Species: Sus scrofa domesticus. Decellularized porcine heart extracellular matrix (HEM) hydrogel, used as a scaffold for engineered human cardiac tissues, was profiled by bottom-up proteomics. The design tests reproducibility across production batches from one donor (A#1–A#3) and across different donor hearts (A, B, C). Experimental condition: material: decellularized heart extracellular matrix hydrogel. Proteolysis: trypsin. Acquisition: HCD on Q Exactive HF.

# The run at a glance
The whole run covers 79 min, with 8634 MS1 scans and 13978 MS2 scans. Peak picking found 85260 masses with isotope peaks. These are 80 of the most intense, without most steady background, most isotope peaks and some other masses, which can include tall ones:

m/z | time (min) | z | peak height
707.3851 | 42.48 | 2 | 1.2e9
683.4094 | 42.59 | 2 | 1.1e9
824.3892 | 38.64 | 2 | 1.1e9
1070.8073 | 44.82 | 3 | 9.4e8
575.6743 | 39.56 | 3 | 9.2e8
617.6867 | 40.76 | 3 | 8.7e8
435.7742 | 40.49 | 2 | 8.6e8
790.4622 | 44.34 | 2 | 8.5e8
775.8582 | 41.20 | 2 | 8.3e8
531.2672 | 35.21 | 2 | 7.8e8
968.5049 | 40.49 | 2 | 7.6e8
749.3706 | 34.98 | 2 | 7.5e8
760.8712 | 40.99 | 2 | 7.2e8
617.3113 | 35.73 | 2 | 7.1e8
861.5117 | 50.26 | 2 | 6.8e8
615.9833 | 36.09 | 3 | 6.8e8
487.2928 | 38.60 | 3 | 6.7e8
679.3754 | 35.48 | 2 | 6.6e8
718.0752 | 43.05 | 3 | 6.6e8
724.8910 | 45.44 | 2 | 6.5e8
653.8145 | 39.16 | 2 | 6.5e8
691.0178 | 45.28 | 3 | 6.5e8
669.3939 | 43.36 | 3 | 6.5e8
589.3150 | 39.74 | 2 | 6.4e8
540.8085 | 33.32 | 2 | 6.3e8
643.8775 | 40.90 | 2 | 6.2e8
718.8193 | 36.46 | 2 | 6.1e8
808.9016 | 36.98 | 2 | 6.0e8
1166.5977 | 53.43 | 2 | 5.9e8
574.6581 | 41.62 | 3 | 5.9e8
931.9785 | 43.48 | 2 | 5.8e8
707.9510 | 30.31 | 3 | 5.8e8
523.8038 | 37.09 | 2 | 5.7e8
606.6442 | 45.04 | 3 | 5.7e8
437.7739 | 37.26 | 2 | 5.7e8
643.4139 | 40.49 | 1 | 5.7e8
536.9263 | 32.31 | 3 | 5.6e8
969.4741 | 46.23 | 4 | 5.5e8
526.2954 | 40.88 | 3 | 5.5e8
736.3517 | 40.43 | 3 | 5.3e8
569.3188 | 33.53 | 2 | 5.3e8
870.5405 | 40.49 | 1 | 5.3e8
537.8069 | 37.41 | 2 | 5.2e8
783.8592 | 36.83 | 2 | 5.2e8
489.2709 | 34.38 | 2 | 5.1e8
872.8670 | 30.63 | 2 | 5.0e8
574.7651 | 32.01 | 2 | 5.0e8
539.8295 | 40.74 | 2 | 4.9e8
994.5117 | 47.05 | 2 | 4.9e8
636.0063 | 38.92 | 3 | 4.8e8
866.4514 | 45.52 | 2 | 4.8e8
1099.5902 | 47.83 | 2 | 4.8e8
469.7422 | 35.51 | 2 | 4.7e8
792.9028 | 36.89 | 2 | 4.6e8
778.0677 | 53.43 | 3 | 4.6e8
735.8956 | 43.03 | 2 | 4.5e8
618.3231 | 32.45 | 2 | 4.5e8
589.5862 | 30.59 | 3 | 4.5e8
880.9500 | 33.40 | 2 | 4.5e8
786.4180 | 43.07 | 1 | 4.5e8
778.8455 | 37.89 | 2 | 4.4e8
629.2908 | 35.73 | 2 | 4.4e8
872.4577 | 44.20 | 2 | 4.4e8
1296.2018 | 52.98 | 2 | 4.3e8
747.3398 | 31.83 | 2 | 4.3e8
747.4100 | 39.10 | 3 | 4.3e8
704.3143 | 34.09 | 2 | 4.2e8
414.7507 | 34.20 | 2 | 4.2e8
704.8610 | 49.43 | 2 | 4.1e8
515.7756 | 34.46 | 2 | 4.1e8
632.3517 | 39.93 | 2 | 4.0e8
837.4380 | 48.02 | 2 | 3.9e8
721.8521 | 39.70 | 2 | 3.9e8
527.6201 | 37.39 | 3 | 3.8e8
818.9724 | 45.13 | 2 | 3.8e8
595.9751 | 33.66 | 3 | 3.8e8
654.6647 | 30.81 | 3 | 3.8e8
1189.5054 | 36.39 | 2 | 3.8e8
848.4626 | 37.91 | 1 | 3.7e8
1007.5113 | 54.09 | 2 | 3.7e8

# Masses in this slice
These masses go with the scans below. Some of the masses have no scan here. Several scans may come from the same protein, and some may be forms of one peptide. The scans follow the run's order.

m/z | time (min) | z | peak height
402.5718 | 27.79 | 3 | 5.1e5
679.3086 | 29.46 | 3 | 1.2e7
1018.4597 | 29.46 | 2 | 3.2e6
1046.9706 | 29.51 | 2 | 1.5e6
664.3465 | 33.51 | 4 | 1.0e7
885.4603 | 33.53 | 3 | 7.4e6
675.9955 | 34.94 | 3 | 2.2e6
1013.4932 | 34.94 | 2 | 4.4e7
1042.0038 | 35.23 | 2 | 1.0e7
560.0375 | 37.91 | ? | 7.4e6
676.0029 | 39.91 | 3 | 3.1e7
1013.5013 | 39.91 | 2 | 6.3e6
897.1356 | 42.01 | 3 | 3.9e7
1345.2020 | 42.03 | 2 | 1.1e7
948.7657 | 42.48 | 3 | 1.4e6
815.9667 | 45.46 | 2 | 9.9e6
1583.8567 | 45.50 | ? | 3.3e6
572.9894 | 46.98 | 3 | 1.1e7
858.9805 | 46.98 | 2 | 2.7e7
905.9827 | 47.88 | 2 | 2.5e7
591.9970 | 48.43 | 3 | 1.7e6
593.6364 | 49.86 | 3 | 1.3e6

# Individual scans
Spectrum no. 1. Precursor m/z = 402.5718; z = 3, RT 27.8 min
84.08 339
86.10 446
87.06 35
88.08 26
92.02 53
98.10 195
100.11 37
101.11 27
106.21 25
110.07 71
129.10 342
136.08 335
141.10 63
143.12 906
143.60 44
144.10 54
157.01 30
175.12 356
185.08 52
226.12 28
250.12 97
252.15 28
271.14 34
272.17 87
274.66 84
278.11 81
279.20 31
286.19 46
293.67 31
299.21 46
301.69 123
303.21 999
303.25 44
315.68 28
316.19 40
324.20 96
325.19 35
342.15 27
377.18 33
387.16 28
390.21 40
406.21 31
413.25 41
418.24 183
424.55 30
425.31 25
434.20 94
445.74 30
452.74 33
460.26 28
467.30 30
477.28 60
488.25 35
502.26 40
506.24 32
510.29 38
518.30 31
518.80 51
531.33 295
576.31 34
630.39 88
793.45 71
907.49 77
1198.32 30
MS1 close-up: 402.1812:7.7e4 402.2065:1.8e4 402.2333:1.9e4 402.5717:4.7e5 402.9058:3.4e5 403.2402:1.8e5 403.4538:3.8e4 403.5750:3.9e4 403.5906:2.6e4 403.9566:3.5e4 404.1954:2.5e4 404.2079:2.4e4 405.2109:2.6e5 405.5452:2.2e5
Matches:
1. (cam)-IKNYVIDKR (prob. 0.90)
Assigned peaks:
84.08 339 Imm-K-NH3
86.10 446 Imm-L/I
87.06 35 Imm-N
88.08 26 ?
92.02 53 ?
98.10 195 ?
100.11 37 ?
101.11 27 Imm-K
106.21 25 ?
110.07 71 ?
129.10 342 ?
136.08 335 Imm-Y
141.10 63 b2-H2O(2+)
143.12 906 a1
143.60 44 y2-NH3(2+)
144.10 54 ?
157.01 30 ?
175.12 356 y1
185.08 52 ?
226.12 28 ?
250.12 97 int(NY-CO)
252.15 28 ?
271.14 34 ?
272.17 87 ?
274.66 84 ?
278.11 81 int(NY)
279.20 31 ?
286.19 46 y2-NH3
293.67 31 ?
299.21 46 b2
301.69 123 ?
303.21 999 y2
303.25 44 ?
315.68 28 ?
316.19 40 ?
324.20 96 ?
325.19 35 ?
342.15 27 ?
377.18 33 int(NYV)
387.16 28 ?
390.21 40 ?
406.21 31 int(KNY)
413.25 41 b3
418.24 183 y3
424.55 30 ?
425.31 25 ?
434.20 94 ?
445.74 30 y7-NH3(2+)
452.74 33 ?
460.26 28 ?
467.30 30 ?
477.28 60 ?
488.25 35 ?
502.26 40 ?
506.24 32 ?
510.29 38 ?
518.30 31 y8(2+)
518.80 51 ?
531.33 295 y4
576.31 34 b4
630.39 88 y5
793.45 71 y6
907.49 77 y7
1198.32 30 ?

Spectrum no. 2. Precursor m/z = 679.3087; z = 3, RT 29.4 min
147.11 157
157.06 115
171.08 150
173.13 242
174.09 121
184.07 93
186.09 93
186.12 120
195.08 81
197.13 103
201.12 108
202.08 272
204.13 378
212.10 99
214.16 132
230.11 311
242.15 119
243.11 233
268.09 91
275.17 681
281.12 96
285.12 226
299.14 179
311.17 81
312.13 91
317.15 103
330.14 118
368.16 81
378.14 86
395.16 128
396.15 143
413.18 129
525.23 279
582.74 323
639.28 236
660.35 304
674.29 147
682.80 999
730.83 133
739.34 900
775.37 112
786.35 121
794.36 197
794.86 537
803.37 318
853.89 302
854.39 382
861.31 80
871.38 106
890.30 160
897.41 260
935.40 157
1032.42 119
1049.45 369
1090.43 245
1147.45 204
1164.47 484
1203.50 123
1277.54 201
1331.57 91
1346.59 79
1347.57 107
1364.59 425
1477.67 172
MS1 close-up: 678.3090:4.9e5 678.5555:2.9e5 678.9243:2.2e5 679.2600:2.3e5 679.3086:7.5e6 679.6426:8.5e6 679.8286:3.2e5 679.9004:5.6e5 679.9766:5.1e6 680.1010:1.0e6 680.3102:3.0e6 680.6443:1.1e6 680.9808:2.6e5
Matches:
1. GANSTQLSIDNC(cam)DRNDAGK (prob. 0.99)
Assigned peaks:
147.11 157 y1
157.06 115 ?
171.08 150 ?
173.13 242 int(LS-CO)
174.09 121 int(NS-CO)
184.07 93 int(NS-H2O)
186.09 93 int(AN)
186.12 120 y2-H2O
195.08 81 ?
197.13 103 ?
201.12 108 int(LS)
202.08 272 int(NS)
204.13 378 y2
212.10 99 int(TQ-H2O)
214.16 132 int(QL-CO)
230.11 311 int(TQ)
242.15 119 int(QL)
243.11 233 b3
268.09 91 ?
275.17 681 y3
281.12 96 ?
285.12 226 ?
299.14 179 int(STQ-H2O)
311.17 81 ?
312.13 91 b4-H2O
317.15 103 int(STQ)
330.14 118 b4
368.16 81 ?
378.14 86 ?
395.16 128 ?
396.15 143 ?
413.18 129 b5-H2O
525.23 279 y9(2+)
582.74 323 y10(2+)
639.28 236 y11(2+)
660.35 304 y6
674.29 147 y12-NH3(2+)
682.80 999 y12(2+)
730.83 133 y13-NH3(2+)
739.34 900 y13(2+)
775.37 112 y7
786.35 121 ?
794.36 197 y14-H2O(2+)
794.86 537 y14-NH3(2+)
803.37 318 y14(2+)
853.89 302 y15(2+)
854.39 382 y15(2+) M+1
861.31 80 ?
871.38 106 ?
890.30 160 ?
897.41 260 y16(2+)
935.40 157 y8
1032.42 119 y9-NH3
1049.45 369 y9
1090.43 245 ?
1147.45 204 y10-NH3
1164.47 484 y10
1203.50 123 ?
1277.54 201 ?
1331.57 91 ?
1346.59 79 y12-H2O
1347.57 107 y12-NH3
1364.59 425 y12
1477.67 172 y13

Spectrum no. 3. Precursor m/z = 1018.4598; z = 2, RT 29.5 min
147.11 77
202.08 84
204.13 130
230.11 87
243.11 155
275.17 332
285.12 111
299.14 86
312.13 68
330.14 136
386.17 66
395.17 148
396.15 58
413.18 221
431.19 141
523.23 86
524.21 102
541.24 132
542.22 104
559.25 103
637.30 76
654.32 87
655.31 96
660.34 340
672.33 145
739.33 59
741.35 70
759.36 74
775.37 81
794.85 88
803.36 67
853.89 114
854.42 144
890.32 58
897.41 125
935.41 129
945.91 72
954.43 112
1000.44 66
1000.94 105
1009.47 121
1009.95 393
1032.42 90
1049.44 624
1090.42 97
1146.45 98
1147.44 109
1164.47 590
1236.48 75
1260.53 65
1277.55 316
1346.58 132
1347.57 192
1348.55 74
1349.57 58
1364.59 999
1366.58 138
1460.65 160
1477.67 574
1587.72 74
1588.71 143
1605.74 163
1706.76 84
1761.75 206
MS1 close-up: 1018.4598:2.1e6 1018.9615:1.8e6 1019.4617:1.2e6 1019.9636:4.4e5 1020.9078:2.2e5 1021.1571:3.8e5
The same neutral mass as scan 2, at another charge and at about the same time. The peaks in common include scan 2's y9, y10, y12, y13, y13(2+), y14(2+), y15(2+) and y16(2+).
Matches:
1. GANSTQLSIDNC(cam)DRNDAGK (prob. 0.99)
Assigned peaks:
147.11 77 y1
202.08 84 int(NS)
204.13 130 y2
230.11 87 int(TQ)
243.11 155 b3
275.17 332 y3
285.12 111 ?
299.14 86 ?
312.13 68 b4-H2O
330.14 136 b4
386.17 66 ?
395.17 148 ?
396.15 58 ?
413.18 221 b5-H2O
431.19 141 b5
523.23 86 ?
524.21 102 ?
541.24 132 b6-H2O
542.22 104 b6-NH3
559.25 103 b6
637.30 76 ?
654.32 87 b7-H2O
655.31 96 b7-NH3
660.34 340 y6
672.33 145 b7
739.33 59 y13(2+)
741.35 70 b8-H2O
759.36 74 b8
775.37 81 y7
794.85 88 y14-NH3(2+)
803.36 67 y14(2+)
853.89 114 y15(2+)
854.42 144 ?
890.32 58 ?
897.41 125 y16(2+)
935.41 129 y8
945.91 72 y17-NH3(2+)
954.43 112 y17(2+)
1000.44 66 ?
1000.94 105 ?
1009.47 121 ?
1009.95 393 parent-NH3(2+)
1032.42 90 y9-NH3
1049.44 624 y9
1090.42 97 ?
1146.45 98 y10-H2O
1147.44 109 y10-NH3
1164.47 590 y10
1236.48 75 ?
1260.53 65 y11-NH3
1277.55 316 y11
1346.58 132 y12-H2O
1347.57 192 y12-NH3
1348.55 74 ?
1349.57 58 ?
1364.59 999 y12
1366.58 138 ?
1460.65 160 y13-NH3
1477.67 574 y13
1587.72 74 y14-H2O
1588.71 143 y14-NH3
1605.74 163 y14
1706.76 84 y15
1761.75 206 b16

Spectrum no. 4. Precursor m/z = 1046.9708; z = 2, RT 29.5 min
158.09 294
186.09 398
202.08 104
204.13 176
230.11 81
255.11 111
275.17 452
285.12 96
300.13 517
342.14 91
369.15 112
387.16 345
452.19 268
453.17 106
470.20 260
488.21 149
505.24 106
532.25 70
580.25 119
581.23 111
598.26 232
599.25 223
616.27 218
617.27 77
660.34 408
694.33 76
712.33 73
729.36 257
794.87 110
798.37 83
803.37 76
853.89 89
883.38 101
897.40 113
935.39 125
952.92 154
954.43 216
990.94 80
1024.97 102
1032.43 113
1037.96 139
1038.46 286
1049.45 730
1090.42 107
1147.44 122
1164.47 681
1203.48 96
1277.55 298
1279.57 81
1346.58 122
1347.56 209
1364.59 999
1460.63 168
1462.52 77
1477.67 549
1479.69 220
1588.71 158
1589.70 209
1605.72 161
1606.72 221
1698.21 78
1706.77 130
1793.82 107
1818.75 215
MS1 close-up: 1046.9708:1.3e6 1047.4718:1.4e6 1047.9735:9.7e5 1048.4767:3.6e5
Against scan 3, this peptide measures about 57.02 Da heavier. The peaks in common include that scan's y12, y13, y14, y14(2+), y15, y15(2+), y16(2+) and y17(2+). Shifted by that mass: scan 3's b3 to 300.13, b4 to 387.16, b5 to 488.21, b6 to 616.27, b7 to 729.36.
Matches:
1. (cam)-GANSTQLSIDNC(cam)DRNDAGK (prob. 0.70)
Assigned peaks:
158.09 294 a2
186.09 398 b2
202.08 104 int(NS)
204.13 176 y2
230.11 81 int(TQ)
255.11 111 ?
275.17 452 y3
285.12 96 ?
300.13 517 b3
342.14 91 ?
369.15 112 b4-H2O
387.16 345 b4
452.19 268 ?
453.17 106 ?
470.20 260 b5-H2O
488.21 149 b5
505.24 106 ?
532.25 70 ?
580.25 119 ?
581.23 111 ?
598.26 232 b6-H2O
599.25 223 b6-NH3
616.27 218 b6
617.27 77 ?
660.34 408 y6
694.33 76 ?
712.33 73 b7-NH3
729.36 257 b7
794.87 110 y14-NH3(2+)
798.37 83 b8-H2O
803.37 76 y14(2+)
853.89 89 y15(2+)
883.38 101 ?
897.40 113 y16(2+)
935.39 125 y8
952.92 154 ?
954.43 216 y17(2+)
990.94 80 ?
1024.97 102 ?
1032.43 113 y9-NH3
1037.96 139 parent-H2O(2+)
1038.46 286 parent-NH3(2+)
1049.45 730 y9
1090.42 107 ?
1147.44 122 y10-NH3
1164.47 681 y10
1203.48 96 ?
1277.55 298 y11
1279.57 81 ?
1346.58 122 y12-H2O
1347.56 209 y12-NH3
1364.59 999 y12
1460.63 168 y13-NH3
1462.52 77 ?
1477.67 549 y13
1479.69 220 ?
1588.71 158 y14-NH3
1589.70 209 b14
1605.72 161 y14
1606.72 221 y14 M+1
1698.21 78 ?
1706.77 130 y15
1793.82 107 y16
1818.75 215 b16

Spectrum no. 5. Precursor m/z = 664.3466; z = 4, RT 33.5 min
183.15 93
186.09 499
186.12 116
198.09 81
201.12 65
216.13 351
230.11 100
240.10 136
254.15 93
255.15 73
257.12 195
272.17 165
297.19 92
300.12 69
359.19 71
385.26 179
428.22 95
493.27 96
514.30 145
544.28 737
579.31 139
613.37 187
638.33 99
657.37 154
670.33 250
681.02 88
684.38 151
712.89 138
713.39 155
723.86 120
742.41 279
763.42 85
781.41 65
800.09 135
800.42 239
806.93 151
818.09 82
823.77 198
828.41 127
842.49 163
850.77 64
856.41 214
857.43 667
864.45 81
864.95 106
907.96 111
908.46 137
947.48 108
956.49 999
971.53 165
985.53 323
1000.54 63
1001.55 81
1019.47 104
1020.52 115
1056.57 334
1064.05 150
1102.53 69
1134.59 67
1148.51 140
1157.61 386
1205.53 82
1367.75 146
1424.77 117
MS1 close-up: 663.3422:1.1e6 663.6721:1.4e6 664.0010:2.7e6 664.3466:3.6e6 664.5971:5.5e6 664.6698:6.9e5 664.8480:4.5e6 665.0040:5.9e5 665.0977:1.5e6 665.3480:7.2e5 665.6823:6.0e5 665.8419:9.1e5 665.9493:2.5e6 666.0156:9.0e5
Matches:
1. NAAGTISKPSDSTGPITAKDEVELPR (prob. 0.99)
Assigned peaks:
183.15 93 ?
186.09 499 b2
186.12 116 ?
198.09 81 ?
201.12 65 int(IS)
216.13 351 int(SK)
230.11 100 int(AGT)
240.10 136 b3-NH3
254.15 93 ?
255.15 73 y2-NH3
257.12 195 b3
272.17 165 y2
297.19 92 ?
300.12 69 int(PSD)
359.19 71 int(GTIS)
385.26 179 y3
428.22 95 ?
493.27 96 y8(2+)
514.30 145 y4
544.28 737 ?
579.31 139 y10(2+)
613.37 187 y5
638.33 99 b20(3+)
657.37 154 ?
670.33 250 ?
681.02 88 ?
684.38 151 y12(2+)
712.89 138 y13(2+)
713.39 155 y13(2+) M+1
723.86 120 ?
742.41 279 y6
763.42 85 y14(2+)
781.41 65 ?
800.09 135 y23(3+)
800.42 239 y23(3+) M+1
806.93 151 y15(2+)
818.09 82 ?
823.77 198 y24(3+)
828.41 127 ?
842.49 163 ?
850.77 64 ?
856.41 214 ?
857.43 667 y7
864.45 81 y16(2+)
864.95 106 y16(2+) M+1
907.96 111 y17(2+)
908.46 137 y17(2+) M+1
947.48 108 y18-H2O(2+)
956.49 999 y18(2+)
971.53 165 ?
985.53 323 y8
1000.54 63 ?
1001.55 81 ?
1019.47 104 ?
1020.52 115 ?
1056.57 334 y9
1064.05 150 y20(2+)
1102.53 69 ?
1134.59 67 ?
1148.51 140 ?
1157.61 386 y10
1205.53 82 ?
1367.75 146 y12
1424.77 117 y13

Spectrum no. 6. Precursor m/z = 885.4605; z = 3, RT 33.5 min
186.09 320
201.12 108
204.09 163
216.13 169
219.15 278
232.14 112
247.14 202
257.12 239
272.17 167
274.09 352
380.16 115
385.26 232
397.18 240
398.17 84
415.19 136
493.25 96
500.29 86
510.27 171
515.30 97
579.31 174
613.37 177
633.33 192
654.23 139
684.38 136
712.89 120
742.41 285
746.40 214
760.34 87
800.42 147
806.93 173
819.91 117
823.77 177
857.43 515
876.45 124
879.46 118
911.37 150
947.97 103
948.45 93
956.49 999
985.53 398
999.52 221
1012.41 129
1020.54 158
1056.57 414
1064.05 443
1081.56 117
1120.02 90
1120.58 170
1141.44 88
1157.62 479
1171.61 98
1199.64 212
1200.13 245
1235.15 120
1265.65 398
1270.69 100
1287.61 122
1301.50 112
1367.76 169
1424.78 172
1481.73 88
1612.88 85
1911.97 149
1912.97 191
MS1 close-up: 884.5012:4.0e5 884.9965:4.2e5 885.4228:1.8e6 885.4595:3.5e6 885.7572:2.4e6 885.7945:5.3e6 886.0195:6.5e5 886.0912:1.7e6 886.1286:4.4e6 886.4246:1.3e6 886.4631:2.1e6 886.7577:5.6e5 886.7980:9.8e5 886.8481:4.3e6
The same neutral mass as scan 5, in a different charge state and at about the same time. Shared peaks include that scan's y12, y12(2+), y13, y13(2+), y15(2+), y18(2+), y20(2+) and y24(3+).
Matches:
1. NAAGTISKPSDSTGPITAKDEVELPR (prob. 0.99)
Assigned peaks:
186.09 320 b2
201.12 108 int(IS)
204.09 163 ?
216.13 169 int(SK)
219.15 278 ?
232.14 112 ?
247.14 202 ?
257.12 239 b3
272.17 167 y2
274.09 352 ?
380.16 115 ?
385.26 232 y3
397.18 240 b5-H2O
398.17 84 b5-NH3
415.19 136 b5
493.25 96 ?
500.29 86 ?
510.27 171 b6-H2O
515.30 97 ?
579.31 174 y10(2+)
613.37 177 y5
633.33 192 ?
654.23 139 ?
684.38 136 y12(2+)
712.89 120 y13(2+)
742.41 285 y6
746.40 214 ?
760.34 87 ?
800.42 147 ?
806.93 173 y15(2+)
819.91 117 ?
823.77 177 y24(3+)
857.43 515 y7
876.45 124 ?
879.46 118 parent-H2O(3+)
911.37 150 ?
947.97 103 b20-H2O(2+)
948.45 93 ?
956.49 999 y18(2+)
985.53 398 y8
999.52 221 ?
1012.41 129 ?
1020.54 158 y19(2+)
1056.57 414 y9
1064.05 443 y20(2+)
1081.56 117 ?
1120.02 90 ?
1120.58 170 y21(2+)
1141.44 88 ?
1157.62 479 y10
1171.61 98 ?
1199.64 212 y23(2+)
1200.13 245 ?
1235.15 120 y24(2+)
1265.65 398 ?
1270.69 100 y11
1287.61 122 b14
1301.50 112 ?
1367.76 169 y12
1424.78 172 y13
1481.73 88 ?
1612.88 85 y15
1911.97 149 y18
1912.97 191 b20

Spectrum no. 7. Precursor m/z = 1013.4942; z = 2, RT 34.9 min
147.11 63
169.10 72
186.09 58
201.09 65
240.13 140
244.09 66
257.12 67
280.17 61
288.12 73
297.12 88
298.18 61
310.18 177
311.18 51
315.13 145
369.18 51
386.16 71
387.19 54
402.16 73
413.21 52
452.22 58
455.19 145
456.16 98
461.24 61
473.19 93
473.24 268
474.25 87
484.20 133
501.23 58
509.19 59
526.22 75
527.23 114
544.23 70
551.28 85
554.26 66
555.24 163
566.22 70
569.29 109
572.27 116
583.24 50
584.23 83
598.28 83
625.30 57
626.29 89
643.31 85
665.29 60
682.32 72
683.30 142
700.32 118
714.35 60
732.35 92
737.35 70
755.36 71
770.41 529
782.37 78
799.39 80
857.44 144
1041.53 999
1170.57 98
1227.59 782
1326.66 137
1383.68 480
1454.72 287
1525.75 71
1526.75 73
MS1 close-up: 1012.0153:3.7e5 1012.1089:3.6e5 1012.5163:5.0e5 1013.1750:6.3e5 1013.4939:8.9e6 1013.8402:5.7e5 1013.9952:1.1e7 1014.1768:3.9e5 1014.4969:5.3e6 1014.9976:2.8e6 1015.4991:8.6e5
Matches:
1. VSAENAAGVGEPSSPTVYYK (prob. 0.99)
Assigned peaks:
147.11 63 y1
169.10 72 b2-H2O
186.09 58 int(NA)
201.09 65 int(AE)
240.13 140 b3-H2O
244.09 66 int(EN)
257.12 67 int(NAA)
280.17 61 int(PTV-H2O)
288.12 73 int(SAE)
297.12 88 ?
298.18 61 int(PTV)
310.18 177 y2
311.18 51 ?
315.13 145 int(AEN)
369.18 51 b4-H2O
386.16 71 ?
387.19 54 b4
402.16 73 int(SAEN)
413.21 52 ?
452.22 58 ?
455.19 145 ?
456.16 98 ?
461.24 61 int(PTVY)
473.19 93 ?
473.24 268 y3
474.25 87 ?
484.20 133 b5-NH3
501.23 58 b5
509.19 59 ?
526.22 75 ?
527.23 114 ?
544.23 70 ?
551.28 85 ?
554.26 66 b6-H2O
555.24 163 b6-NH3
566.22 70 ?
569.29 109 int(PSSPTV)
572.27 116 b6
583.24 50 ?
584.23 83 ?
598.28 83 ?
625.30 57 b7-H2O
626.29 89 ?
643.31 85 b7
665.29 60 ?
682.32 72 b8-H2O
683.30 142 b8-NH3
700.32 118 b8
714.35 60 ?
732.35 92 ?
737.35 70 ?
755.36 71 ?
770.41 529 y6
782.37 78 b9-NH3
799.39 80 b9
857.44 144 y7
1041.53 999 y9
1170.57 98 y10
1227.59 782 y11
1326.66 137 y12
1383.68 480 y13
1454.72 287 y14
1525.75 71 y15
1526.75 73 y15 M+1

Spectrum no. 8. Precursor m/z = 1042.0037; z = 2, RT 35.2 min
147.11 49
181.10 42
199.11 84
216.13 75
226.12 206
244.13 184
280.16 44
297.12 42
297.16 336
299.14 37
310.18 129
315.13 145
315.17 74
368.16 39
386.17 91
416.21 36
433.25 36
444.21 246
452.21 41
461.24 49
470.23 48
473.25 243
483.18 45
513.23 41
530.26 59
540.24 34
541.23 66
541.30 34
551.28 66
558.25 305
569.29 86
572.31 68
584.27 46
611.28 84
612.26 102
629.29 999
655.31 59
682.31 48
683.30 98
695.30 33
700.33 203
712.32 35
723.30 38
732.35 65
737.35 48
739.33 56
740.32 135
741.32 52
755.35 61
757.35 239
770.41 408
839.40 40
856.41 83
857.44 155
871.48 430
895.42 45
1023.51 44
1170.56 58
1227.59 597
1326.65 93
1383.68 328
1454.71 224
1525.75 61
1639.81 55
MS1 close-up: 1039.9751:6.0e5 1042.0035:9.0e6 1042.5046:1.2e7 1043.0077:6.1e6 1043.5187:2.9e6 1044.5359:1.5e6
Matches: no peptide assigned

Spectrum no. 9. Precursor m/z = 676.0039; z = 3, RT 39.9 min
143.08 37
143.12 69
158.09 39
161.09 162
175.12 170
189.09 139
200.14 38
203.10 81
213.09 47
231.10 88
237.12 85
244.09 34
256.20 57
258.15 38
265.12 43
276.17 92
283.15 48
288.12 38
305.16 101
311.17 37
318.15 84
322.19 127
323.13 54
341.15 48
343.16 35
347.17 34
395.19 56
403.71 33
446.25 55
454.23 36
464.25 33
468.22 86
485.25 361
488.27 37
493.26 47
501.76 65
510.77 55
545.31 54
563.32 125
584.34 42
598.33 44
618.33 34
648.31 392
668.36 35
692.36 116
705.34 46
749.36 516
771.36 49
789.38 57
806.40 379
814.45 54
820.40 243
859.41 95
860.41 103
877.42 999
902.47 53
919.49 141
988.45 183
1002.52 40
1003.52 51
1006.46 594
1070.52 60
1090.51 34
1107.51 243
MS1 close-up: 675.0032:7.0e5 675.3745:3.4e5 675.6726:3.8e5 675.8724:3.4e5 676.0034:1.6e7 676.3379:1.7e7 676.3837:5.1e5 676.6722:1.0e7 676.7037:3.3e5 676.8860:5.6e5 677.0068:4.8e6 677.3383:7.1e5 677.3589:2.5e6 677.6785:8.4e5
Matches:
1. TSFKVENLTEGATYYFR (prob. 0.99)
Assigned peaks:
143.08 37 ?
143.12 69 ?
158.09 39 y1-NH3
161.09 162 a2
175.12 170 y1
189.09 139 b2
200.14 38 ?
203.10 81 int(TE-CO)
213.09 47 int(TE-H2O)
231.10 88 int(TE)
237.12 85 int(TY-CO)
244.09 34 int(EN)
256.20 57 ?
258.15 38 ?
265.12 43 int(TY)
276.17 92 int(FK)
283.15 48 ?
288.12 38 int(TEG)
305.16 101 y2-NH3
311.17 37 ?
318.15 84 b3-H2O
322.19 127 y2
323.13 54 ?
341.15 48 ?
343.16 35 int(VEN)
347.17 34 ?
395.19 56 b7-NH3(2+)
403.71 33 b7(2+)
446.25 55 ?
454.23 36 ?
464.25 33 b4
468.22 86 y3-NH3
485.25 361 y3
488.27 37 ?
493.26 47 ?
501.76 65 b9-H2O(2+)
510.77 55 b9(2+)
545.31 54 b5-H2O
563.32 125 b5
584.34 42 ?
598.33 44 ?
618.33 34 ?
648.31 392 y4
668.36 35 ?
692.36 116 b6
705.34 46 ?
749.36 516 y5
771.36 49 ?
789.38 57 b7-NH3
806.40 379 b7
814.45 54 ?
820.40 243 y6
859.41 95 y7-H2O
860.41 103 y7-H2O M+1
877.42 999 y7
902.47 53 b8-NH3
919.49 141 b8
988.45 183 y8-H2O
1002.52 40 b9-H2O
1003.52 51 ?
1006.46 594 y8
1070.52 60 ?
1090.51 34 ?
1107.51 243 y9

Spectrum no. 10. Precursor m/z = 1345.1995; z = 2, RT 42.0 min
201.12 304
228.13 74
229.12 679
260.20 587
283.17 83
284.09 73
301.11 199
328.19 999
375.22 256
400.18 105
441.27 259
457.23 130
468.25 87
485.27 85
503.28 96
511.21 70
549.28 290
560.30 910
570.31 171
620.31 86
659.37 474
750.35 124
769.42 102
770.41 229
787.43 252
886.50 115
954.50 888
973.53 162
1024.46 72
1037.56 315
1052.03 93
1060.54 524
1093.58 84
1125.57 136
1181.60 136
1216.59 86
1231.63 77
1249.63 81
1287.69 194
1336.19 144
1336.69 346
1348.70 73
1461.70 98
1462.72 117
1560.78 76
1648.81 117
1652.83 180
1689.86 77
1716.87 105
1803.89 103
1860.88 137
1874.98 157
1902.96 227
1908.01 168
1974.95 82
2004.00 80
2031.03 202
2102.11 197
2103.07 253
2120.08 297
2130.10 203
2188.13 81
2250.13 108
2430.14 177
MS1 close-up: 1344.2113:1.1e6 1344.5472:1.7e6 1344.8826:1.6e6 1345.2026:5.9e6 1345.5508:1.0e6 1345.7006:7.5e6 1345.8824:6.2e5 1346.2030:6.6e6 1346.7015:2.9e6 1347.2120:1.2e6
Matches:
1. DLVIEPDVRPGFNTYSVQVGQDLK (prob. 0.99)
Assigned peaks:
201.12 304 a2
228.13 74 int(VQ)
229.12 679 b2
260.20 587 y2
283.17 83 ?
284.09 73 ?
301.11 199 int(GQD)
328.19 999 b3
375.22 256 y3
400.18 105 int(VGQD)
441.27 259 b4
457.23 130 ?
468.25 87 ?
485.27 85 y4-H2O
503.28 96 y4
511.21 70 ?
549.28 290 ?
560.30 910 y5
570.31 171 b5
620.31 86 ?
659.37 474 y6
750.35 124 ?
769.42 102 y7-H2O
770.41 229 y7-NH3
787.43 252 y7
886.50 115 y8
954.50 888 y17(2+)
973.53 162 y9
1024.46 72 ?
1037.56 315 b9
1052.03 93 y19-NH3(2+)
1060.54 524 y19(2+)
1093.58 84 ?
1125.57 136 ?
1181.60 136 y21(2+)
1216.59 86 ?
1231.63 77 ?
1249.63 81 ?
1287.69 194 y23(2+)
1336.19 144 parent-H2O(2+)
1336.69 346 parent-NH3(2+)
1348.70 73 ?
1461.70 98 ?
1462.72 117 ?
1560.78 76 ?
1648.81 117 ?
1652.83 180 y15
1689.86 77 ?
1716.87 105 b15
1803.89 103 b16
1860.88 137 ?
1874.98 157 ?
1902.96 227 b17
1908.01 168 ?
1974.95 82 ?
2004.00 80 ?
2031.03 202 b18
2102.11 197 ?
2103.07 253 y19-NH3
2120.08 297 y19
2130.10 203 b19
2188.13 81 ?
2250.13 108 ?
2430.14 177 ?

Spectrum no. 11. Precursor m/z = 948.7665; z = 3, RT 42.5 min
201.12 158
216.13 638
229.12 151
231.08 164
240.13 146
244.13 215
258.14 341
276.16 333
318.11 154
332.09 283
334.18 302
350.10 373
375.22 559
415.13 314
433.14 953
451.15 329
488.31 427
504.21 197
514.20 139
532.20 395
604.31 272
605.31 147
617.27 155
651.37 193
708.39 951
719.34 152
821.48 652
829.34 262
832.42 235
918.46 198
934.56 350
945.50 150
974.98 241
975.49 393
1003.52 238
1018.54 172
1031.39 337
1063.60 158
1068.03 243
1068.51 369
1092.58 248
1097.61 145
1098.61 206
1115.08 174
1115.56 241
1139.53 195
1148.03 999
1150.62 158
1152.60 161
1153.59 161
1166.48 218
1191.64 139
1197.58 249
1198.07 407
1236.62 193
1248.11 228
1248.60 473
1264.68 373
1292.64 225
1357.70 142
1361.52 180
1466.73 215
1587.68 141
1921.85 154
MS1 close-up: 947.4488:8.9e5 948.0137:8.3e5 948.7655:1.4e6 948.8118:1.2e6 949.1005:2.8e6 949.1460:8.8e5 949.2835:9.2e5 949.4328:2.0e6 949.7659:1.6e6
Matches:
1. DSM(ox)TVC(cam)WNRPDSDGGSEIIGYIVEK (prob. 0.99)
Assigned peaks:
201.12 158 int(TV)
216.13 638 ?
229.12 151 int(VE)
231.08 164 ?
240.13 146 ?
244.13 215 ?
258.14 341 y2-H2O
276.16 333 y2
318.11 154 ?
332.09 283 b3-H2O
334.18 302 int(IGY)
350.10 373 b3
375.22 559 y3
415.13 314 ?
433.14 953 b4-H2O
451.15 329 b4
488.31 427 y4
504.21 197 ?
514.20 139 ?
532.20 395 b5-H2O
604.31 272 ?
605.31 147 ?
617.27 155 int(C(cam)WNR)
651.37 193 y5
708.39 951 y6
719.34 152 ?
821.48 652 y7
829.34 262 ?
832.42 235 ?
918.46 198 ?
934.56 350 y8
945.50 150 ?
974.98 241 y18(2+)
975.49 393 y18(2+) M+1
1003.52 238 ?
1018.54 172 ?
1031.39 337 ?
1063.60 158 y9
1068.03 243 y19(2+)
1068.51 369 ?
1092.58 248 ?
1097.61 145 ?
1098.61 206 ?
1115.08 174 ?
1115.56 241 ?
1139.53 195 y20-NH3(2+)
1148.03 999 y20(2+)
1150.62 158 ?
1152.60 161 ?
1153.59 161 ?
1166.48 218 b9
1191.64 139 ?
1197.58 249 y21(2+)
1198.07 407 ?
1236.62 193 ?
1248.11 228 y22(2+)
1248.60 473 y22(2+) M+1
1264.68 373 y12
1292.64 225 ?
1357.70 142 ?
1361.52 180 b11-NH3
1466.73 215 y14
1587.68 141 ?
1921.85 154 ?

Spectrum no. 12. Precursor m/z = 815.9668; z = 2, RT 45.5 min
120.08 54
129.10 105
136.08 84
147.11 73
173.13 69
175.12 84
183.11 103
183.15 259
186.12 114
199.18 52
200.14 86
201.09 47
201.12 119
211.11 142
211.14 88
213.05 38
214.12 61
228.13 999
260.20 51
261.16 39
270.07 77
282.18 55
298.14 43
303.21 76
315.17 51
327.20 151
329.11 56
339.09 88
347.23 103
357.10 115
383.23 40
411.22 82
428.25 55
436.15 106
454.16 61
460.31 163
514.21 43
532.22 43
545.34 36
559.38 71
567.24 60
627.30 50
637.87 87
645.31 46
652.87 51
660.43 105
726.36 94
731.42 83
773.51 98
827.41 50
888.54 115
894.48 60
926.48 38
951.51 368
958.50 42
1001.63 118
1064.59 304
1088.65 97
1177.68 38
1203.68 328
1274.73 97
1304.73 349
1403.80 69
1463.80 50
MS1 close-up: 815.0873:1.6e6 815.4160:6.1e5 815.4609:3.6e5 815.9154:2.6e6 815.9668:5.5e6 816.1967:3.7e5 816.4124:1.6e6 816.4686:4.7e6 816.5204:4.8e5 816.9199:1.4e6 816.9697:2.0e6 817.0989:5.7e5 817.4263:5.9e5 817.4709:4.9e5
Matches:
1. INVTDSLDLTVLSIK (prob. 0.99)
Assigned peaks:
120.08 54 ?
129.10 105 y1-H2O
136.08 84 ?
147.11 73 y1
173.13 69 int(VT-CO)
175.12 84 ?
183.11 103 int(VT-H2O)
183.15 259 ?
186.12 114 int(NV-CO)
199.18 52 ?
200.14 86 a2
201.09 47 ?
201.12 119 int(VT)
211.11 142 b2-NH3
211.14 88 ?
213.05 38 ?
214.12 61 int(NV)
228.13 999 b2
260.20 51 y2
261.16 39 ?
270.07 77 ?
282.18 55 ?
298.14 43 ?
303.21 76 ?
315.17 51 int(NVT)
327.20 151 b3
329.11 56 ?
339.09 88 ?
347.23 103 y3
357.10 115 ?
383.23 40 ?
411.22 82 b4-NH3
428.25 55 b4
436.15 106 ?
454.16 61 ?
460.31 163 y4
514.21 43 ?
532.22 43 ?
545.34 36 ?
559.38 71 y5
567.24 60 ?
627.30 50 ?
637.87 87 ?
645.31 46 ?
652.87 51 y12(2+)
660.43 105 y6
726.36 94 b7-NH3
731.42 83 ?
773.51 98 y7
827.41 50 ?
888.54 115 y8
894.48 60 ?
926.48 38 ?
951.51 368 ?
958.50 42 ?
1001.63 118 y9
1064.59 304 ?
1088.65 97 y10
1177.68 38 ?
1203.68 328 y11
1274.73 97 ?
1304.73 349 y12
1403.80 69 y13
1463.80 50 ?

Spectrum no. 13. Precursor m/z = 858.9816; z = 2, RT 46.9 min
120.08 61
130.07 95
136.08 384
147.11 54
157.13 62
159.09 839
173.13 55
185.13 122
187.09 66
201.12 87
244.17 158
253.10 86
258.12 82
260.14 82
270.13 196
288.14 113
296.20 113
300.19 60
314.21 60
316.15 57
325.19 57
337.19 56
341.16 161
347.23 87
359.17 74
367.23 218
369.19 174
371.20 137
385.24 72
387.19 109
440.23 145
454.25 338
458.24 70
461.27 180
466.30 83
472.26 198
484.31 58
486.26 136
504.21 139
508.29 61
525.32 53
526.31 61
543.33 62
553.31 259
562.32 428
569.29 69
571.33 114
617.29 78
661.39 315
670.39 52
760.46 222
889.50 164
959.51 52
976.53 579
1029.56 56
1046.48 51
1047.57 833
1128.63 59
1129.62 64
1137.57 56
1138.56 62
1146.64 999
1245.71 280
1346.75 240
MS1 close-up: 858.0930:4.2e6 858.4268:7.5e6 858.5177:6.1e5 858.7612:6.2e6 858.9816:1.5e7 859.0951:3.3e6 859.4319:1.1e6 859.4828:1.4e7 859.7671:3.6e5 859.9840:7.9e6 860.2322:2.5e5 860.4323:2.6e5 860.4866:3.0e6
Matches:
1. LAWTVVASEVVTNSLK (prob. 0.99)
Assigned peaks:
120.08 61 ?
130.07 95 ?
136.08 384 ?
147.11 54 y1
157.13 62 a2
159.09 839 Imm-W
173.13 55 int(TV-CO)
185.13 122 b2
187.09 66 ?
201.12 87 int(TV)
244.17 158 ?
253.10 86 ?
258.12 82 int(AW)
260.14 82 int(WT-CO)
270.13 196 int(WT-H2O)
288.14 113 int(WT)
296.20 113 ?
300.19 60 int(TVV)
314.21 60 ?
316.15 57 int(SEV)
325.19 57 ?
337.19 56 ?
341.16 161 int(AWT-H2O)
347.23 87 y3
359.17 74 int(AWT)
367.23 218 ?
369.19 174 ?
371.20 137 b3
385.24 72 ?
387.19 109 ?
440.23 145 ?
454.25 338 b4-H2O
458.24 70 int(AWTV)
461.27 180 y4
466.30 83 ?
472.26 198 b4
484.31 58 ?
486.26 136 ?
504.21 139 ?
508.29 61 ?
525.32 53 ?
526.31 61 ?
543.33 62 a5
553.31 259 b5-H2O
562.32 428 y5
569.29 69 ?
571.33 114 b5
617.29 78 ?
661.39 315 y6
670.39 52 b6
760.46 222 y7
889.50 164 y8
959.51 52 y9-NH3
976.53 579 y9
1029.56 56 y10-H2O
1046.48 51 ?
1047.57 833 y10
1128.63 59 y11-H2O
1129.62 64 y11-NH3
1137.57 56 ?
1138.56 62 ?
1146.64 999 y11
1245.71 280 y12
1346.75 240 y13

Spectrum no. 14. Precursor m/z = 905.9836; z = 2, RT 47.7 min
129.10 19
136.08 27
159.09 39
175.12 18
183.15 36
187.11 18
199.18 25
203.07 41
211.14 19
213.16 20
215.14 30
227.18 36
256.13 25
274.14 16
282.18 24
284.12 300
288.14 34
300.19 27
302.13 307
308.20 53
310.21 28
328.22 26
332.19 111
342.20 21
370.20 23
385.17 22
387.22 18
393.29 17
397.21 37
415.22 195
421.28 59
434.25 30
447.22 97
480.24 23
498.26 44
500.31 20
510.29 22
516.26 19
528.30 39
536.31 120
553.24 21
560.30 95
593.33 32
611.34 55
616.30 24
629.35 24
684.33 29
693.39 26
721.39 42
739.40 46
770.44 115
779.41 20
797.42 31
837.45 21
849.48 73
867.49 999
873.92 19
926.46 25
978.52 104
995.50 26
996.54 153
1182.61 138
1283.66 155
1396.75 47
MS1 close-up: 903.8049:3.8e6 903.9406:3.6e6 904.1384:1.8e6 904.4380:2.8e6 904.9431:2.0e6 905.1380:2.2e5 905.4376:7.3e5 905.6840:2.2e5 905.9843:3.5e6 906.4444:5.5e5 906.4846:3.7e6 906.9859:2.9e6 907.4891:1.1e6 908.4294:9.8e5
Matches:
1. DSVLLTWEPPIIDGGAK (prob. 0.99)
Assigned peaks:
129.10 19 y1-H2O
136.08 27 ?
159.09 39 Imm-W
175.12 18 ?
183.15 36 int(PI-CO)
187.11 18 int(SV)
199.18 25 int(LL-CO)
203.07 41 b2
211.14 19 int(PI)
213.16 20 int(VL)
215.14 30 int(LT)
227.18 36 int(LL)
256.13 25 ?
274.14 16 a3
282.18 24 int(SVL-H2O)
284.12 300 b3-H2O
288.14 34 int(TW)
300.19 27 int(SVL)
302.13 307 b3
308.20 53 int(PPI)
310.21 28 int(LLT-H2O)
328.22 26 int(LLT)
332.19 111 y4
342.20 21 int(IID)
370.20 23 ?
385.17 22 ?
387.22 18 a4
393.29 17 ?
397.21 37 b4-H2O
415.22 195 b4
421.28 59 int(PPII)
434.25 30 y9(2+)
447.22 97 y5
480.24 23 ?
498.26 44 ?
500.31 20 a5
510.29 22 b5-H2O
516.26 19 ?
528.30 39 b5
536.31 120 int(PPIID)
553.24 21 ?
560.30 95 y6
593.33 32 int(PPIIDG)
611.34 55 b6-H2O
616.30 24 ?
629.35 24 b6
684.33 29 ?
693.39 26 ?
721.39 42 ?
739.40 46 ?
770.44 115 y8
779.41 20 ?
797.42 31 b7-H2O
837.45 21 ?
849.48 73 y9-H2O
867.49 999 y9
873.92 19 ?
926.46 25 b8-H2O
978.52 104 y10-H2O
995.50 26 ?
996.54 153 y10
1182.61 138 y11
1283.66 155 y12
1396.75 47 y13

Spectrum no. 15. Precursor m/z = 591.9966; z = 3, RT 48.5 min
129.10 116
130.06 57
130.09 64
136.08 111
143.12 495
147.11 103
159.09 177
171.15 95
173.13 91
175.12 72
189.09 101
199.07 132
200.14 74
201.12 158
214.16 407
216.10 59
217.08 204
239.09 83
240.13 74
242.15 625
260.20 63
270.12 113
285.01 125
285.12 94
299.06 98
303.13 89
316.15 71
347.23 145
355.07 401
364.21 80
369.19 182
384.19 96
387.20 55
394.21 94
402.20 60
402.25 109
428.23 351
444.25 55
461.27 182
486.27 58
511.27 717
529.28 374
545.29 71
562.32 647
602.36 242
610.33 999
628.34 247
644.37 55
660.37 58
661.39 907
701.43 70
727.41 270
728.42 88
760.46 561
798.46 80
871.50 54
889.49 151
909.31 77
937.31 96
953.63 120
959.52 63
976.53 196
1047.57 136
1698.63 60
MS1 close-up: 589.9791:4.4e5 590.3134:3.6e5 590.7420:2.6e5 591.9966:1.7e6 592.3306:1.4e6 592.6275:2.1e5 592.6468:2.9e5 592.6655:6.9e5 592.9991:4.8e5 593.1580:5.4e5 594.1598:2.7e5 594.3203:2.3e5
Against scan 13, the neutral mass is about 57.02 Da heavier. Recurring here: scan 13's y3, y4, y5, y6, y7, y8, y9 and y10. Moved by the same mass: that scan's b2 to 242.15, b3 to 428.23, b4 to 529.28, b5 to 628.34, b6 to 727.41.
Matches:
1. (cam)-LAWTVVASEVVTNSLK (prob. 0.75)
Assigned peaks:
129.10 116 y1-H2O
130.06 57 ?
130.09 64 y1-NH3
136.08 111 ?
143.12 495 a1
147.11 103 y1
159.09 177 Imm-W
171.15 95 ?
173.13 91 int(TV-CO)
175.12 72 ?
189.09 101 int(SE-CO)
199.07 132 int(SE-H2O)
200.14 74 ?
201.12 158 int(TV)
214.16 407 a2
216.10 59 int(TN)
217.08 204 int(SE)
239.09 83 ?
240.13 74 ?
242.15 625 b2
260.20 63 y2
270.12 113 ?
285.01 125 ?
285.12 94 int(TNS-H2O)
299.06 98 ?
303.13 89 int(TNS)
316.15 71 int(SEV)
347.23 145 y3
355.07 401 ?
364.21 80 ?
369.19 182 ?
384.19 96 ?
387.20 55 ?
394.21 94 ?
402.20 60 int(VTNS)
402.25 109 ?
428.23 351 b3
444.25 55 y4-NH3
461.27 182 y4
486.27 58 int(WTVV)
511.27 717 b4-H2O
529.28 374 b4
545.29 71 y5-NH3
562.32 647 y5
602.36 242 ?
610.33 999 b5-H2O
628.34 247 b5
644.37 55 ?
660.37 58 ?
661.39 907 y6
701.43 70 ?
727.41 270 b6
728.42 88 ?
760.46 561 y7
798.46 80 b7
871.50 54 y8-H2O
889.49 151 y8
909.31 77 ?
937.31 96 ?
953.63 120 ?
959.52 63 ?
976.53 196 y9
1047.57 136 y10
1698.63 60 ?

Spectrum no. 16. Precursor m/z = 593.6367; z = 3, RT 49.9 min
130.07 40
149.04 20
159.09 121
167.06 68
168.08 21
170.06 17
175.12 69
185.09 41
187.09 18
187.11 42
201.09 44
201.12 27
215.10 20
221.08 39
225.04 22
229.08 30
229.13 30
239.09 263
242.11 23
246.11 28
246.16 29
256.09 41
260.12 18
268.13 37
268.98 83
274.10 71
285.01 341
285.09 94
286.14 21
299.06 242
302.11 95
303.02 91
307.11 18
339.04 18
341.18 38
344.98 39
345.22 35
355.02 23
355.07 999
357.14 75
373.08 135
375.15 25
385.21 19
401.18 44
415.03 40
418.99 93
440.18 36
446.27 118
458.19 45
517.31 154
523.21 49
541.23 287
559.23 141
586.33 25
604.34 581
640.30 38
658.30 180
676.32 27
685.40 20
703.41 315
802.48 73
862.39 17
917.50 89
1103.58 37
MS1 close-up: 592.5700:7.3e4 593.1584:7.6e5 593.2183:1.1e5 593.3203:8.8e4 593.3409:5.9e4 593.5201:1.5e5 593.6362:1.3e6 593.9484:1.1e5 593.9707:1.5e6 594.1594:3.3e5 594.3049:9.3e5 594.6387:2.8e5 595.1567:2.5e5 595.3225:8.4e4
Matches:
1. (cam)-DTTTTVWDVVSATVAR (prob. 0.70)
Assigned peaks:
130.07 40 ?
149.04 20 ?
159.09 121 Imm-W
167.06 68 ?
168.08 21 ?
170.06 17 ?
175.12 69 y1
185.09 41 ?
187.09 18 ?
187.11 42 ?
201.09 44 ?
201.12 27 ?
215.10 20 ?
221.08 39 ?
225.04 22 ?
229.08 30 ?
229.13 30 y2-NH3
239.09 263 ?
242.11 23 int(SAT-H2O)
246.11 28 a2
246.16 29 y2
256.09 41 b2-H2O
260.12 18 int(SAT)
268.13 37 ?
268.98 83 ?
274.10 71 b2
285.01 341 ?
285.09 94 ?
286.14 21 ?
299.06 242 ?
302.11 95 ?
303.02 91 ?
307.11 18 ?
339.04 18 ?
341.18 38 ?
344.98 39 ?
345.22 35 y3
355.02 23 ?
355.07 999 ?
357.14 75 b3-H2O
373.08 135 ?
375.15 25 b3
385.21 19 ?
401.18 44 int(VWD)
415.03 40 ?
418.99 93 ?
440.18 36 ?
446.27 118 y4
458.19 45 b4-H2O
517.31 154 y5
523.21 49 ?
541.23 287 ?
559.23 141 b5-H2O
586.33 25 y6-H2O
604.34 581 y6
640.30 38 ?
658.30 180 b6-H2O
676.32 27 b6
685.40 20 y7-H2O
703.41 315 y7
802.48 73 y8
862.39 17 b7
917.50 89 y9
1103.58 37 y10

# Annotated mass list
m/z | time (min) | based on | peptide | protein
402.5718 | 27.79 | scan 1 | (cam)-IKNYVIDKR | Titin (A0A8D0P1X1)
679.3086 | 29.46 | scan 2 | GANSTQLSIDNC(cam)DRNDAGK | Titin (A0A8D0P1X1)
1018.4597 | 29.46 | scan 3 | GANSTQLSIDNC(cam)DRNDAGK | Titin (A0A8D0P1X1)
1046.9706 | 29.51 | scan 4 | (cam)-GANSTQLSIDNC(cam)DRNDAGK (uncertain) | Titin (A0A8D0P1X1), if the peptide is right
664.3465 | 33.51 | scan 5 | NAAGTISKPSDSTGPITAKDEVELPR | Titin (A0A8D0P1X1)
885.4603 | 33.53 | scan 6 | NAAGTISKPSDSTGPITAKDEVELPR | Titin (A0A8D0P1X1)
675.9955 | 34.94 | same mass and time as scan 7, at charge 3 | VSAENAAGVGEPSSPTVYYK | Titin (A0A8D0P1X1)
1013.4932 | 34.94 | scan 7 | VSAENAAGVGEPSSPTVYYK | Titin (A0A8D0P1X1)
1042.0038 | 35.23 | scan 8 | unknown | -
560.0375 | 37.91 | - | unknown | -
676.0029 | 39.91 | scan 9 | TSFKVENLTEGATYYFR | Titin (A0A8D0P1X1)
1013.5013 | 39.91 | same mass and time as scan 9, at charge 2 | TSFKVENLTEGATYYFR | Titin (A0A8D0P1X1)
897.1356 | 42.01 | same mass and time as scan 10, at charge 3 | DLVIEPDVRPGFNTYSVQVGQDLK | Titin (A0A8D0P1X1)
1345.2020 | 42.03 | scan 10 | DLVIEPDVRPGFNTYSVQVGQDLK | Titin (A0A8D0P1X1)
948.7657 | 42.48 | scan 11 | DSM(ox)TVC(cam)WNRPDSDGGSEIIGYIVEK | Titin (A0A8D0P1X1)
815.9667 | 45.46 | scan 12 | INVTDSLDLTVLSIK | Titin (A0A8D0P1X1)
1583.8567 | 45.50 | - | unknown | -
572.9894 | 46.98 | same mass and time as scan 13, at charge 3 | LAWTVVASEVVTNSLK | Titin (A0A8D0P1X1)
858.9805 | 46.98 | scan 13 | LAWTVVASEVVTNSLK | Titin (A0A8D0P1X1)
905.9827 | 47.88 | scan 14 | DSVLLTWEPPIIDGGAK | Titin (A0A8D0P1X1)
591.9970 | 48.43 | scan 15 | (cam)-LAWTVVASEVVTNSLK (uncertain) | Titin (A0A8D0P1X1), if the peptide is right
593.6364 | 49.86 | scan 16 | (cam)-DTTTTVWDVVSATVAR (uncertain) | Titin (A0A8D0P1X1), if the peptide is right

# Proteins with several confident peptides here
- Scans 1, 2, 3, 5, 6, 7, 9, 10, 11, 12, 13 and 14: 10 peptides of Titin (A0A8D0P1X1). These scans cover residues 16833-16856, 16884-16898, 17207-17232, 17372-17387, 17441-17465, 17501-17520, 17682-17700, 17738-17763 and 17780-17796 of its 27034 residues. Scans 4, 15 and 16 may belong here too.